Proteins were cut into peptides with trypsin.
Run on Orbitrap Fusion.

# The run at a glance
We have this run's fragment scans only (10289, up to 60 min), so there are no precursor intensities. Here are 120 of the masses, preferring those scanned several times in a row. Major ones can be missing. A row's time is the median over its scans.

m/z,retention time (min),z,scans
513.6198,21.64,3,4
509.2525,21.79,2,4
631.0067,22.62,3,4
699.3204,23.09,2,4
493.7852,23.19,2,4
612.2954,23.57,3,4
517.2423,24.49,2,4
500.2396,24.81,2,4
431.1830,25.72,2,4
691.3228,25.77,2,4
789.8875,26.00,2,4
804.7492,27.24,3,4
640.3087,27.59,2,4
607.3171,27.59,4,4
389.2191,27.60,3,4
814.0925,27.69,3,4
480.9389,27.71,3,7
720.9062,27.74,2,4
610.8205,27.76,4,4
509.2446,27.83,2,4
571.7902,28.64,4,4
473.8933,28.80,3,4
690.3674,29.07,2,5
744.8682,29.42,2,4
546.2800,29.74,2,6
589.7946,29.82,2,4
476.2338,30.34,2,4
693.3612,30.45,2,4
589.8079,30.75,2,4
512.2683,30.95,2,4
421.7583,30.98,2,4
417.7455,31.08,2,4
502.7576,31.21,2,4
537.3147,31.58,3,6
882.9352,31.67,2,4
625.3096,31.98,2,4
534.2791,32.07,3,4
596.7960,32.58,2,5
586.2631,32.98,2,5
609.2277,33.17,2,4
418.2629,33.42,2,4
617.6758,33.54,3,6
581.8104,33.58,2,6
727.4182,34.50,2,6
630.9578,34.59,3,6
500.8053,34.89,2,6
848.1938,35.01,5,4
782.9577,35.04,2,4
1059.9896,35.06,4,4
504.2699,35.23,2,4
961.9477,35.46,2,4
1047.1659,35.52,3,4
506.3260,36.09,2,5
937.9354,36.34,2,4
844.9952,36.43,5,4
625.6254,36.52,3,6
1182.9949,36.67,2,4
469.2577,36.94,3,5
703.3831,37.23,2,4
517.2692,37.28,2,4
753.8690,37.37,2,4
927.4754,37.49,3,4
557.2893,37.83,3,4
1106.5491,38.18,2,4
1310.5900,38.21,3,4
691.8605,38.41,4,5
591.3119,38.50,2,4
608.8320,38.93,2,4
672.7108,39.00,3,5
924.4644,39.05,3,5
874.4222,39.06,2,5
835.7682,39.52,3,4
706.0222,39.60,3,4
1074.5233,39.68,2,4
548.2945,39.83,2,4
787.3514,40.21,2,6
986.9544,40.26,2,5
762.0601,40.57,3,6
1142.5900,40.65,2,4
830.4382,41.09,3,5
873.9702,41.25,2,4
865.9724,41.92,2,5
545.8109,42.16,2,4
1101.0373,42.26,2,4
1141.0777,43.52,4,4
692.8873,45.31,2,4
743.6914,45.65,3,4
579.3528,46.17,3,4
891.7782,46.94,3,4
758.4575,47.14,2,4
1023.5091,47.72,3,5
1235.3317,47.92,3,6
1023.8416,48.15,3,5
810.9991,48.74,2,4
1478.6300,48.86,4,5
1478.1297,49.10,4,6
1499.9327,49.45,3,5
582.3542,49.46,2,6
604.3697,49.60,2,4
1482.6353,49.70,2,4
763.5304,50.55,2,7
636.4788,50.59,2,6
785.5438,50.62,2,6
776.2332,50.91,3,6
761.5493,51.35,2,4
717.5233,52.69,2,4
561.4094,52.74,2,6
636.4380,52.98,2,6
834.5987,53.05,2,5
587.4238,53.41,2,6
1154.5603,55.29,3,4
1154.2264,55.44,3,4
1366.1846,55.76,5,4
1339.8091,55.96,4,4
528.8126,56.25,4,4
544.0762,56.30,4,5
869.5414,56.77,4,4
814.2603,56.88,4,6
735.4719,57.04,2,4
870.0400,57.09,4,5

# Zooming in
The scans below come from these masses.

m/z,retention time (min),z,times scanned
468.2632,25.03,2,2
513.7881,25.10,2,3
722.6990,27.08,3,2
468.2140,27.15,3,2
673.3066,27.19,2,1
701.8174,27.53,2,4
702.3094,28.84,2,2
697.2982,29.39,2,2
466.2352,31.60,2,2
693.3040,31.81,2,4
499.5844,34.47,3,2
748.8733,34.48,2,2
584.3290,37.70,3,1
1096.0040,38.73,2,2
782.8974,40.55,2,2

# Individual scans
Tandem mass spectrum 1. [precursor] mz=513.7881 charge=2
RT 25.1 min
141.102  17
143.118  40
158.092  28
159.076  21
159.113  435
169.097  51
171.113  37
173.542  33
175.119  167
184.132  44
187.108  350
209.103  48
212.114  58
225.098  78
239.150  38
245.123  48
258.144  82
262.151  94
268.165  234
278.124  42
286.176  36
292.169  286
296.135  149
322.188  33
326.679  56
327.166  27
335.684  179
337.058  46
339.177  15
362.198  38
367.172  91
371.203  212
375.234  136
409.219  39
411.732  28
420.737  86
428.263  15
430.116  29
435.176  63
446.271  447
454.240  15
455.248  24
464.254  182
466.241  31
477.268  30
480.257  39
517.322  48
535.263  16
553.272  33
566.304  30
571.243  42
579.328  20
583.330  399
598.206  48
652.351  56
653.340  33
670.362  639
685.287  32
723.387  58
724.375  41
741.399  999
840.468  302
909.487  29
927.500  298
Suggested sequence: VSVASHAISR (prob. 0.99)
Ion assignments: 175.119 is y_1 | 262.151 is y_2 | 375.234 is y_3 | 446.271 is y_4 | 583.330 is y_5 | 292.169 is y_5 2+ | 670.362 is y_6 | 335.684 is y_6 2+ | 741.399 is y_7 | 371.203 is y_7 2+ | 840.468 is y_8 | 420.737 is y_8 2+ | 927.500 is y_9 | 464.254 is y_9 2+ | 187.108 is b_2 | 286.176 is b_3 | 158.092 is y_1-NH3 | 245.123 is y_2-NH3 | 428.263 is y_4-H2O | 566.304 is y_5-NH3 | 653.340 is y_6-NH3 | 723.387 is y_7-H2O | 724.375 is y_7-NH3 | 362.198 is y_7-H2O 2+ | 411.732 is y_8-H2O 2+ | 909.487 is y_9-H2O | 455.248 is y_9-H2O 2+ | 169.097 is b_2-H2O | 268.165 is b_3-H2O | 159.113 is a_2 | 143.118 is int. VA-CO | 159.076 is int. AS | 171.113 is int. VA | 209.103 is int. HA | 225.098 is int. SH | 258.144 is int. SVA | 278.124 is int. ASH-H2O | 296.135 is int. ASH | 322.188 is int. HAI | 367.172 is int. ASHA | 409.219 is int. SHAI

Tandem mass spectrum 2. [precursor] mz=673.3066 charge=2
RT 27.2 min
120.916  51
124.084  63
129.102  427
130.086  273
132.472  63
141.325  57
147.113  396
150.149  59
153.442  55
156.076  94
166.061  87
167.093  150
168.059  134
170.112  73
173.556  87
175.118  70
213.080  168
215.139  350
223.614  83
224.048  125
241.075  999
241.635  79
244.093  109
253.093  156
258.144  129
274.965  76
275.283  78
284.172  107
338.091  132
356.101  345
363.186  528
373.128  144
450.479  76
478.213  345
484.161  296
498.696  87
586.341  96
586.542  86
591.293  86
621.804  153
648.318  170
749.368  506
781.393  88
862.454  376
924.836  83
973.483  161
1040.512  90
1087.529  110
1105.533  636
Suggested sequence: CHDQLTGLDSEK (prob. 0.99)
Ion assignments: 147.113 is y_1 | 363.186 is y_3 | 478.213 is y_4 | 591.293 is y_5 | 648.318 is y_6 | 749.368 is y_7 | 862.454 is y_8 | 1105.533 is y_10 | 621.804 is y_11 2+ | 241.075 is b_2 | 356.101 is b_3 | 484.161 is b_4 | 129.102 is y_1-H2O | 130.086 is y_1-NH3 | 258.144 is y_2-H2O | 973.483 is y_9-NH3 | 1087.529 is y_10-H2O | 338.091 is b_3-H2O | 213.080 is a_2 | 215.139 is int. LT | 244.093 is int. DQ | 253.093 is int. HD

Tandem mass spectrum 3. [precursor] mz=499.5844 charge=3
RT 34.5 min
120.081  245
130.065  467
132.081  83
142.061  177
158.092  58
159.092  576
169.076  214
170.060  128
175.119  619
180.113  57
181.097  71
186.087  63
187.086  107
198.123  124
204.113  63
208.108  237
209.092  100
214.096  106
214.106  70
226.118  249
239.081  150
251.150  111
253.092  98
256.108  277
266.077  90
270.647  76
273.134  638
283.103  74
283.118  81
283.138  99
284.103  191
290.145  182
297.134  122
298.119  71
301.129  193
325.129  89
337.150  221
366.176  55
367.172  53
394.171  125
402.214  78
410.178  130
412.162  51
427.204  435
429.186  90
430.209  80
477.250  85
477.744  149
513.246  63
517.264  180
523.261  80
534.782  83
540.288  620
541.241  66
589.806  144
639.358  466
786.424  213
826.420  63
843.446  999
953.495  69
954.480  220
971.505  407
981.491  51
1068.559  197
Suggested sequence: NWQPQGFVLHDR (prob. 0.98)
Ion assignments: 175.119 is y_1 | 290.145 is y_2 | 427.204 is y_3 | 214.106 is y_3 2+ | 540.288 is y_4 | 270.647 is y_4 2+ | 639.358 is y_5 | 786.424 is y_6 | 843.446 is y_7 | 971.505 is y_8 | 1068.559 is y_9 | 534.782 is y_9 2+ | 301.129 is b_2 | 429.186 is b_3 | 158.092 is y_1-NH3 | 410.178 is y_3-NH3 | 523.261 is y_4-NH3 | 826.420 is y_7-NH3 | 953.495 is y_8-H2O | 954.480 is y_8-NH3 | 477.250 is y_8-H2O 2+ | 477.744 is y_8-NH3 2+ | 589.806 is y_10-H2O 2+ | 283.118 is b_2-H2O | 284.103 is b_2-NH3 | 412.162 is b_3-NH3 | 273.134 is a_2 | 186.087 is int. QG | 198.123 is int. QP-CO | 226.118 is int. QP | 251.150 is int. LH | 253.092 is int. HD | 283.138 is int. PQG | 366.176 is int. LHD | 430.209 is int. PQGF | 120.081 is immonium F | 159.092 is immonium W

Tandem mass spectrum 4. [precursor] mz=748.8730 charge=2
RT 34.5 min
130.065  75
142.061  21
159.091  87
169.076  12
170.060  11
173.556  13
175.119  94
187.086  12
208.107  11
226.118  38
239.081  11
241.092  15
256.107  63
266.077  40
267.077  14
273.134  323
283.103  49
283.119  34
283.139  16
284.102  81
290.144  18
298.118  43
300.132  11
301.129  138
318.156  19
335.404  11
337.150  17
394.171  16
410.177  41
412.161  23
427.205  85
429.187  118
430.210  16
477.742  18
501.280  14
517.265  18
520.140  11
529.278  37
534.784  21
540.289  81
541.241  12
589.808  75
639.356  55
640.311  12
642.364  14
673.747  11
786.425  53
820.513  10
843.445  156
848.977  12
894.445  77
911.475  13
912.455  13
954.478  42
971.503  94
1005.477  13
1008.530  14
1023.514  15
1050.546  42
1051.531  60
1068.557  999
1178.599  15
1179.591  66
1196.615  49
The same neutral mass as scan 3, at another charge and at about the same time. Shared peaks include scan 3's y_3, y_4, y_5, y_6, y_7, y_8, y_9 and y_9 2+.
Suggested sequence: NWQPQGFVLHDR (prob. 0.99)
Ion assignments: 175.119 is y_1 | 290.144 is y_2 | 427.205 is y_3 | 540.289 is y_4 | 639.356 is y_5 | 786.425 is y_6 | 843.445 is y_7 | 971.503 is y_8 | 1068.557 is y_9 | 534.784 is y_9 2+ | 1196.615 is y_10 | 301.129 is b_2 | 429.187 is b_3 | 410.177 is y_3-NH3 | 954.478 is y_8-NH3 | 477.742 is y_8-NH3 2+ | 1050.546 is y_9-H2O | 1051.531 is y_9-NH3 | 1178.599 is y_10-H2O | 1179.591 is y_10-NH3 | 589.808 is y_10-H2O 2+ | 283.119 is b_2-H2O | 284.102 is b_2-NH3 | 412.161 is b_3-NH3 | 273.134 is a_2 | 226.118 is int. QP | 283.139 is int. PQG | 430.210 is int. PQGF | 529.278 is int. PQGFV | 642.364 is int. PQGFVL | 159.091 is immonium W

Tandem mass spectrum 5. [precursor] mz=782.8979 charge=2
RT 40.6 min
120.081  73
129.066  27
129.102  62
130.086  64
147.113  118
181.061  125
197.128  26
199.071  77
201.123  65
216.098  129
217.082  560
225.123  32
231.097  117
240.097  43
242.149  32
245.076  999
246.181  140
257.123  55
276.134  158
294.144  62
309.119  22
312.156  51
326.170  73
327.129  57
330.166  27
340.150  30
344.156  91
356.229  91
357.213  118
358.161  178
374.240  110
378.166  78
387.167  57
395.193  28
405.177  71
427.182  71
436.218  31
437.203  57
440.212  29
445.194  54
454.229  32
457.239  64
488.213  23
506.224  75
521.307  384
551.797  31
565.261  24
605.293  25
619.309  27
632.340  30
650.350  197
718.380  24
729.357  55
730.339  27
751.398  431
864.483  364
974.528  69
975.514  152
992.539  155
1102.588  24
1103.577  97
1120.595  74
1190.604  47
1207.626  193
Suggested sequence: DELSQQLTEFQVK (prob. 0.99)
Ion assignments: 147.113 is y_1 | 246.181 is y_2 | 374.240 is y_3 | 521.307 is y_4 | 650.350 is y_5 | 751.398 is y_6 | 864.483 is y_7 | 992.539 is y_8 | 1120.595 is y_9 | 1207.626 is y_10 | 245.076 is b_2 | 358.161 is b_3 | 445.194 is b_4 | 129.102 is y_1-H2O | 130.086 is y_1-NH3 | 356.229 is y_3-H2O | 357.213 is y_3-NH3 | 632.340 is y_5-H2O | 974.528 is y_8-H2O | 975.514 is y_8-NH3 | 1102.588 is y_9-H2O | 1103.577 is y_9-NH3 | 551.797 is y_9-H2O 2+ | 1190.604 is y_10-NH3 | 340.150 is b_3-H2O | 427.182 is b_4-H2O | 217.082 is a_2 | 330.166 is a_3 | 201.123 is int. LS | 216.098 is int. SQ | 231.097 is int. TE | 242.149 is int. QL | 257.123 is int. QQ | 276.134 is int. FQ | 344.156 is int. SQQ | 378.166 is int. TEF | 387.167 is int. EFQ-H2O | 405.177 is int. EFQ | 457.239 is int. LSQQ | 506.224 is int. TEFQ | 120.081 is immonium F

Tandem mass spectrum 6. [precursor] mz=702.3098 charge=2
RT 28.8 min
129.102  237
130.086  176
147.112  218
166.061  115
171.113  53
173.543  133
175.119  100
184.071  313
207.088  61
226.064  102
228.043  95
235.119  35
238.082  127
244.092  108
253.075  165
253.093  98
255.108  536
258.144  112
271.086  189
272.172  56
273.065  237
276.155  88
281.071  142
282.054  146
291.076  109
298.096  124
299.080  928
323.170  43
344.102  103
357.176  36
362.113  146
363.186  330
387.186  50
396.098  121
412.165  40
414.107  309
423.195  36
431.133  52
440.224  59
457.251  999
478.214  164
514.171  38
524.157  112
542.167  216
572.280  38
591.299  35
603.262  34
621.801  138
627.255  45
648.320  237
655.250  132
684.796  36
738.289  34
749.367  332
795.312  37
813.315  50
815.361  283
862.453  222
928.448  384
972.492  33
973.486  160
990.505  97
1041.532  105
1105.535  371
Suggested sequence: no reliable match

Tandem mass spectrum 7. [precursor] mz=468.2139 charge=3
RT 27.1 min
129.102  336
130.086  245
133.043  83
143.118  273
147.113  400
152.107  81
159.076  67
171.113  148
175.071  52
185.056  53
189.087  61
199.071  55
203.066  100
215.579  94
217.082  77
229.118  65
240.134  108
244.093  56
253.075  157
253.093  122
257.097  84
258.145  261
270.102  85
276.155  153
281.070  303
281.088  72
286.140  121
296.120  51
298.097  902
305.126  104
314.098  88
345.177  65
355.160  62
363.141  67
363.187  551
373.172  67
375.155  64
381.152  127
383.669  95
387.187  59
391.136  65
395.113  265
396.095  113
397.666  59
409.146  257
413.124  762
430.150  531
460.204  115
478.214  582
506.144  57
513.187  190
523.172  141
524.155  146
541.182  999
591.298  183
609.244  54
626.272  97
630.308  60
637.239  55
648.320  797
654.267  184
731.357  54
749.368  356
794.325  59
Compared with scan 2, this peptide measures about 57.02 Da heavier. Recurring here: scan 2's y_1, y_3, y_4, y_5, y_6 and y_7. Moved by the same mass: that scan's b_2 to 298.097, b_3 to 413.124, b_4 to 541.182.
Suggested sequence: C[Carbamidomethyl]HDQLTGLDSEK (prob. 0.99)
Ion assignments: 147.113 is y_1 | 276.155 is y_2 | 363.187 is y_3 | 478.214 is y_4 | 591.298 is y_5 | 648.320 is y_6 | 749.368 is y_7 | 298.097 is b_2 | 413.124 is b_3 | 541.182 is b_4 | 654.267 is b_5 | 129.102 is y_1-H2O | 130.086 is y_1-NH3 | 258.145 is y_2-H2O | 345.177 is y_3-H2O | 460.204 is y_4-H2O | 630.308 is y_6-H2O | 731.357 is y_7-H2O | 395.113 is b_3-H2O | 523.172 is b_4-H2O | 524.155 is b_4-NH3 | 637.239 is b_5-NH3 | 794.325 is b_7-H2O | 397.666 is b_7-H2O 2+ | 133.043 is a_1 | 270.102 is a_2 | 513.187 is a_4 | 626.272 is a_5 | 143.118 is int. GL-CO | 159.076 is int. TG | 171.113 is int. GL | 175.071 is int. DS-CO | 185.056 is int. DS-H2O | 189.087 is int. SE-CO | 199.071 is int. SE-H2O | 203.066 is int. DS | 217.082 is int. SE | 229.118 is int. LD | 244.093 is int. DQ | 253.093 is int. HD | 286.140 is int. GLD | 373.172 is int. GLDS | 381.152 is int. HDQ | 387.187 is int. TGLD

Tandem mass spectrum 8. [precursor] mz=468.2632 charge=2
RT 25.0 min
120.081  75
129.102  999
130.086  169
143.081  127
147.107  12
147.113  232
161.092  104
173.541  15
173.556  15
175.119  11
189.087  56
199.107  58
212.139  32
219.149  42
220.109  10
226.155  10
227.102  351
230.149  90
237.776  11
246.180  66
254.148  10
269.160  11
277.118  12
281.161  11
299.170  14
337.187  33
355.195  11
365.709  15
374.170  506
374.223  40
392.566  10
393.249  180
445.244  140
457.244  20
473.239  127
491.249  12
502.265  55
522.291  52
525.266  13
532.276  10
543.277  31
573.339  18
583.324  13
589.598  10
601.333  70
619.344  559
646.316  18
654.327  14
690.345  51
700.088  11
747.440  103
Suggested sequence: STKPEFVK (prob. 0.99)
Ion assignments: 147.113 is y_1 | 246.180 is y_2 | 393.249 is y_3 | 522.291 is y_4 | 619.344 is y_5 | 747.440 is y_6 | 374.223 is y_6 2+ | 189.087 is b_2 | 543.277 is b_5 | 690.345 is b_6 | 129.102 is y_1-H2O | 130.086 is y_1-NH3 | 601.333 is y_5-H2O | 365.709 is y_6-NH3 2+ | 299.170 is b_3-H2O | 199.107 is b_4-NH3 2+ | 525.266 is b_5-H2O | 161.092 is a_2 | 212.139 is int. TK-H2O | 226.155 is int. KP | 227.102 is int. PE | 230.149 is int. TK | 277.118 is int. EF | 337.187 is int. KPE-H2O | 355.195 is int. KPE | 374.170 is int. PEF | 473.239 is int. PEFV | 502.265 is int. KPEF | 120.081 is immonium F

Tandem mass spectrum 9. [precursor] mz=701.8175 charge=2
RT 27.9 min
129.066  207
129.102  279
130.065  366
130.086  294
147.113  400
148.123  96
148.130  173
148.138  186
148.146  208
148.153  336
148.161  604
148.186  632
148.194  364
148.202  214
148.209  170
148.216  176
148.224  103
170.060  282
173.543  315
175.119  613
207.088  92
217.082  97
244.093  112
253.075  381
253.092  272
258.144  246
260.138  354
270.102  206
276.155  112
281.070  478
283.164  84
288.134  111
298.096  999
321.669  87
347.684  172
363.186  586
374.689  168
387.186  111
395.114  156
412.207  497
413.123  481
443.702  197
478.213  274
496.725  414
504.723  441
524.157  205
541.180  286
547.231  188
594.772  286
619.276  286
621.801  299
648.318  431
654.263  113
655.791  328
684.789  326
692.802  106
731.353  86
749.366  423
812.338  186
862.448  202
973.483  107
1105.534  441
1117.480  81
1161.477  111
The same neutral mass as scan 7, at another charge. Shared peaks include that scan's b_4, b_5, y_1, y_2, y_3, y_4, y_6 and y_7.
Suggested sequence: C[Carbamidomethyl]HDQLTGLDSEK (prob. 0.99)
Ion assignments: 147.113 is y_1 | 276.155 is y_2 | 363.186 is y_3 | 478.213 is y_4 | 648.318 is y_6 | 749.366 is y_7 | 862.448 is y_8 | 1105.534 is y_10 | 621.801 is y_11 2+ | 298.096 is b_2 | 413.123 is b_3 | 541.180 is b_4 | 654.263 is b_5 | 812.338 is b_7 | 129.102 is y_1-H2O | 130.086 is y_1-NH3 | 258.144 is y_2-H2O | 731.353 is y_7-H2O | 973.483 is y_9-NH3 | 395.114 is b_3-H2O | 524.157 is b_4-NH3 | 270.102 is a_2 | 387.186 is int. TGLD

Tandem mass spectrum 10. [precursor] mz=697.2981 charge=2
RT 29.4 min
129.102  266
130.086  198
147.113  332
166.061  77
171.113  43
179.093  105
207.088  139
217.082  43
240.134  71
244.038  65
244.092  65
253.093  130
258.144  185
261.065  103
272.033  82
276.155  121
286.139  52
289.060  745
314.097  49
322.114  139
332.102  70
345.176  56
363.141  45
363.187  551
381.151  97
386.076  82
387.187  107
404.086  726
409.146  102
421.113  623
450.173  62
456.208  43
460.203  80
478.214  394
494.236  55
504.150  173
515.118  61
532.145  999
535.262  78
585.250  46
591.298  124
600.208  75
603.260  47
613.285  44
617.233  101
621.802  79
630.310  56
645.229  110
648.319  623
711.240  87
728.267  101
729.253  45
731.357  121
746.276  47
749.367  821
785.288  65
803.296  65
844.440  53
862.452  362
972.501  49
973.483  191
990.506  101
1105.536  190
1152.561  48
Against scan 7, the neutral mass is about 9.04 Da lighter. The peaks in common include that scan's y_1, y_2, y_3, y_4, y_5, y_6 and y_7. Moved by the same mass: that scan's b_2 to 289.060, b_3 to 404.086, b_4 to 532.145, b_5 to 645.229.
Suggested sequence: C[Trioxidation]HDQLTGLDSEK (prob. 0.90)
Ion assignments: 147.113 is y_1 | 276.155 is y_2 | 363.187 is y_3 | 478.214 is y_4 | 591.298 is y_5 | 648.319 is y_6 | 749.367 is y_7 | 862.452 is y_8 | 990.506 is y_9 | 1105.536 is y_10 | 621.802 is y_11 2+ | 289.060 is b_2 | 404.086 is b_3 | 532.145 is b_4 | 645.229 is b_5 | 746.276 is b_6 | 803.296 is b_7 | 129.102 is y_1-H2O | 130.086 is y_1-NH3 | 258.144 is y_2-H2O | 345.176 is y_3-H2O | 460.203 is y_4-H2O | 630.310 is y_6-H2O | 731.357 is y_7-H2O | 844.440 is y_8-H2O | 972.501 is y_9-H2O | 973.483 is y_9-NH3 | 613.285 is y_11-NH3 2+ | 386.076 is b_3-H2O | 515.118 is b_4-NH3 | 728.267 is b_6-H2O | 729.253 is b_6-NH3 | 785.288 is b_7-H2O | 261.065 is a_2 | 504.150 is a_4 | 617.233 is a_5 | 171.113 is int. GL | 217.082 is int. SE | 244.092 is int. DQ | 253.093 is int. HD | 286.139 is int. GLD | 381.151 is int. HDQ | 387.187 is int. TGLD | 494.236 is int. HDQL

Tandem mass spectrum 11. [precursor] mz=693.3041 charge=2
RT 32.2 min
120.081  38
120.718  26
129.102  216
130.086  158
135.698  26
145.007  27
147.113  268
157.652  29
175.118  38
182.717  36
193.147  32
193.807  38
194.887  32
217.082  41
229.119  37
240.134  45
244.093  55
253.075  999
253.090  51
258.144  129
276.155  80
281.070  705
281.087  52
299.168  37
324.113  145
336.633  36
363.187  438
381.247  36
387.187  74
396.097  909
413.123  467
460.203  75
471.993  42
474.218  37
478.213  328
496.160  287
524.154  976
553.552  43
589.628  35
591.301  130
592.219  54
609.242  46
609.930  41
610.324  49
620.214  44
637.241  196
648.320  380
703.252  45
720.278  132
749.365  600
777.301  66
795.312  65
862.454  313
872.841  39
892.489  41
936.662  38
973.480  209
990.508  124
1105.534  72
Compared with scan 7, the neutral mass is about 17.03 Da lighter. Recurring here: scan 7's y_1, y_2, y_3, y_4, y_5, y_6 and y_7. Moved by the same mass: scan 7's b_2 to 281.070, b_3 to 396.097, b_4 to 524.154, b_5 to 637.241.
Suggested sequence: C[Pyro-carbamidomethyl]HDQLTGLDSEK (prob. 0.75)
Ion assignments: 147.113 is y_1 | 276.155 is y_2 | 363.187 is y_3 | 478.213 is y_4 | 591.301 is y_5 | 648.320 is y_6 | 749.365 is y_7 | 862.454 is y_8 | 990.508 is y_9 | 1105.534 is y_10 | 281.070 is b_2 | 396.097 is b_3 | 524.154 is b_4 | 637.241 is b_5 | 795.312 is b_7 | 129.102 is y_1-H2O | 130.086 is y_1-NH3 | 258.144 is y_2-H2O | 460.203 is y_4-H2O | 973.480 is y_9-NH3 | 620.214 is b_5-NH3 | 720.278 is b_6-H2O | 777.301 is b_7-H2O | 253.075 is a_2 | 496.160 is a_4 | 609.242 is a_5 | 217.082 is int. SE | 229.119 is int. LD | 244.093 is int. DQ | 387.187 is int. TGLD

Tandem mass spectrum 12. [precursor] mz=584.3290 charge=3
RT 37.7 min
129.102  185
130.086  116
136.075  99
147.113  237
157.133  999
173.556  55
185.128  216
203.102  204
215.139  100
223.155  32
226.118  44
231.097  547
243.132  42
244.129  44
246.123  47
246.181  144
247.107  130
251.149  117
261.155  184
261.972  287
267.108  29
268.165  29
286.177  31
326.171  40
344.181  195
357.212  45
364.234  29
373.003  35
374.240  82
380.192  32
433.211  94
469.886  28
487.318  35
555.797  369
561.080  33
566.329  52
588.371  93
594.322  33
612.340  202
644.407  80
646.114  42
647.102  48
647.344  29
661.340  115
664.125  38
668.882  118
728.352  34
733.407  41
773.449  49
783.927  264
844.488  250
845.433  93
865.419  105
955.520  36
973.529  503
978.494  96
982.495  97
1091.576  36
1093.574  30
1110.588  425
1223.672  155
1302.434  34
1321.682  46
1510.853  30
Suggested sequence: AITEILHEAERLEVK (prob. 0.99)
Ion assignments: 147.113 is y_1 | 246.181 is y_2 | 644.407 is y_5 | 773.449 is y_6 | 844.488 is y_7 | 973.529 is y_8 | 1110.588 is y_9 | 555.797 is y_9 2+ | 1223.672 is y_10 | 612.340 is y_10 2+ | 668.882 is y_11 2+ | 733.407 is y_12 2+ | 783.927 is y_13 2+ | 185.128 is b_2 | 286.177 is b_3 | 129.102 is y_1-H2O | 130.086 is y_1-NH3 | 357.212 is y_3-H2O | 955.520 is y_8-H2O | 268.165 is b_3-H2O | 157.133 is a_2 | 203.102 is int. TE-CO | 215.139 is int. IT | 223.155 is int. LH-CO | 231.097 is int. TE | 243.132 is int. EI | 251.149 is int. LH | 267.108 is int. HE | 326.171 is int. ITE-H2O | 344.181 is int. ITE | 364.234 is int. ILH | 380.192 is int. LHE

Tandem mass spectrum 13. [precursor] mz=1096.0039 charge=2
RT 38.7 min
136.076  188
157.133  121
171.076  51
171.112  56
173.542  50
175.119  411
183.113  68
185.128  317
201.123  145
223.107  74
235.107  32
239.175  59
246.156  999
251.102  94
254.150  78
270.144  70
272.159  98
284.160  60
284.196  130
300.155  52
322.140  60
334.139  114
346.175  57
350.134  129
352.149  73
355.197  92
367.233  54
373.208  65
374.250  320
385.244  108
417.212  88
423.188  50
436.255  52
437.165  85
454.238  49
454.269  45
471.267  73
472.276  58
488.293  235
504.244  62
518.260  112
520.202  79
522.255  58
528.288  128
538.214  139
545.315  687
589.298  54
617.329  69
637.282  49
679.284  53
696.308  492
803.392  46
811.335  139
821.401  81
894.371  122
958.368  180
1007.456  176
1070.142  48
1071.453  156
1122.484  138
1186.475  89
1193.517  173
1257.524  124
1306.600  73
Suggested sequence: LAVTSYADIADLM[Oxidation]DC[Trioxidation]GNKAR (prob. 0.90)
Ion assignments: 175.119 is y_1 | 246.156 is y_2 | 374.250 is y_3 | 488.293 is y_4 | 545.315 is y_5 | 696.308 is y_6 | 811.335 is y_7 | 958.368 is y_8 | 1071.453 is y_9 | 1186.475 is y_10 | 1257.524 is y_11 | 185.128 is b_2 | 284.196 is b_3 | 385.244 is b_4 | 472.276 is b_5 | 821.401 is b_8 | 471.267 is y_4-NH3 | 528.288 is y_5-NH3 | 679.284 is y_6-NH3 | 894.371 is y_8-CH4SO | 1007.456 is y_9-CH4SO | 1122.484 is y_10-CH4SO | 1193.517 is y_11-CH4SO | 1306.600 is y_12-CH4SO | 367.233 is b_4-H2O | 454.269 is b_5-H2O | 617.329 is b_6-H2O | 803.392 is b_8-H2O | 157.133 is a_2 | 171.112 is int. AV | 183.113 is int. VT-H2O | 201.123 is int. VT | 223.107 is int. SY-CO | 235.107 is int. YA | 251.102 is int. SY | 254.150 is int. AVT-H2O | 272.159 is int. AVT | 300.155 is int. ADI | 322.140 is int. SYA | 334.139 is int. TSY-H2O | 350.134 is int. YAD | 352.149 is int. TSY | 423.188 is int. TSYA | 437.165 is int. SYAD | 136.076 is immonium Y

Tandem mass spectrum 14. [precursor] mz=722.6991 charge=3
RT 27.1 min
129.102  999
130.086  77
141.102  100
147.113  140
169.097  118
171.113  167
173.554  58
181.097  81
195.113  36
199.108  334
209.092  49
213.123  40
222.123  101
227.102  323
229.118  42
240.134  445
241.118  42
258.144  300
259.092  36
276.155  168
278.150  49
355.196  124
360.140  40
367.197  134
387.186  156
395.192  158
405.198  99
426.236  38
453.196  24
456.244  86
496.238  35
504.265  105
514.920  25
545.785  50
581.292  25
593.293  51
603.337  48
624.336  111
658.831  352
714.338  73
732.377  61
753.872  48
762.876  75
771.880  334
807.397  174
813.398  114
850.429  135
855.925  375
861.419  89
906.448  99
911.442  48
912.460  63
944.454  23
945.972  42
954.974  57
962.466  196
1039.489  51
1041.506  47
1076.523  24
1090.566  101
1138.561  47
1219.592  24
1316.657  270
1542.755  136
Suggested sequence: KEPTPAPEPEKTEEVVEEK (prob. 0.99)
Ion assignments: 147.113 is y_1 | 276.155 is y_2 | 405.198 is y_3 | 504.265 is y_4 | 603.337 is y_5 | 732.377 is y_6 | 861.419 is y_7 | 962.466 is y_8 | 1090.566 is y_9 | 545.785 is y_9 2+ | 1316.657 is y_11 | 658.831 is y_11 2+ | 1542.755 is y_13 | 771.880 is y_13 2+ | 807.397 is y_14 2+ | 855.925 is y_15 2+ | 906.448 is y_16 2+ | 954.974 is y_17 2+ | 258.144 is b_2 | 355.196 is b_3 | 456.244 is b_4 | 624.336 is b_6 | 850.429 is b_8 | 1076.523 is b_10 | 945.972 is b_17 2+ | 129.102 is y_1-H2O | 130.086 is y_1-NH3 | 387.186 is y_3-H2O | 944.454 is y_8-H2O | 762.876 is y_13-H2O 2+ | 240.134 is b_2-H2O | 241.118 is b_2-NH3 | 169.097 is b_3-H2O 2+ | 171.113 is int. PT-CO | 181.097 is int. PT-H2O | 199.108 is int. PT | 209.092 is int. EP-H2O | 227.102 is int. EP | 229.118 is int. EV | 259.092 is int. EE | 360.140 is int. TEE | 367.197 is int. PTPA | 395.192 is int. PAPE | 453.196 is int. PEPE | 581.292 is int. PEPEK | 593.293 is int. PTPAPE

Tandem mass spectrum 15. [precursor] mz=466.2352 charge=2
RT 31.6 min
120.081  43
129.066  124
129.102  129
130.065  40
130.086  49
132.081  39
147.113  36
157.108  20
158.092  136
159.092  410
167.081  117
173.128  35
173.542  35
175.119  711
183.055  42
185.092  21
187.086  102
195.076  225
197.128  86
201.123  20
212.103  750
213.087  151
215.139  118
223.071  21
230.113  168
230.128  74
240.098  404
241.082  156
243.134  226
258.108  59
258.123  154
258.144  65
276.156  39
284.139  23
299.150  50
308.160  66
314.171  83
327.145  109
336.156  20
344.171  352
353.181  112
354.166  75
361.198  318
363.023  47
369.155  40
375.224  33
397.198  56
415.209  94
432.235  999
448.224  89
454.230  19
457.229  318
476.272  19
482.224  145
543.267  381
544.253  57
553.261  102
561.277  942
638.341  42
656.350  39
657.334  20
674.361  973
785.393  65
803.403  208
Suggested sequence: QELEAWR (prob. 0.99)
Ion assignments: 175.119 is y_1 | 361.198 is y_2 | 432.235 is y_3 | 561.277 is y_4 | 674.361 is y_5 | 803.403 is y_6 | 258.108 is b_2 | 157.108 is y_1-H2O | 158.092 is y_1-NH3 | 344.171 is y_2-NH3 | 415.209 is y_3-NH3 | 543.267 is y_4-H2O | 544.253 is y_4-NH3 | 656.350 is y_5-H2O | 657.334 is y_5-NH3 | 785.393 is y_6-H2O | 240.098 is b_2-H2O | 241.082 is b_2-NH3 | 353.181 is b_3-H2O | 354.166 is b_3-NH3 | 482.224 is b_4-H2O | 553.261 is b_5-H2O | 230.113 is a_2 | 457.229 is parent-H2O 2+ | 215.139 is int. EL-CO | 230.128 is int. AW-CO | 243.134 is int. EL | 258.123 is int. AW | 314.171 is int. LEA | 159.092 is immonium W

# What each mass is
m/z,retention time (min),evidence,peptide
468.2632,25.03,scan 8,STKPEFVK
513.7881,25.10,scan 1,VSVASHAISR
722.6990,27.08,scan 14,KEPTPAPEPEKTEEVVEEK
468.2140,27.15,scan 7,C[Carbamidomethyl]HDQLTGLDSEK
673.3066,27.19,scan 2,CHDQLTGLDSEK
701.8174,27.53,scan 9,C[Carbamidomethyl]HDQLTGLDSEK
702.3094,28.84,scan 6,unassigned
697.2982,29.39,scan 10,C[Trioxidation]HDQLTGLDSEK
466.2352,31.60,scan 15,QELEAWR
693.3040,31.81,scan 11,C[Pyro-carbamidomethyl]HDQLTGLDSEK (uncertain)
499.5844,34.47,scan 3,NWQPQGFVLHDR
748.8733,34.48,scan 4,NWQPQGFVLHDR
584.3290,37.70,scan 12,AITEILHEAERLEVK
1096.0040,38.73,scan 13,LAVTSYADIADLM[Oxidation]DC[Trioxidation]GNKAR
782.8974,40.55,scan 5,DELSQQLTEFQVK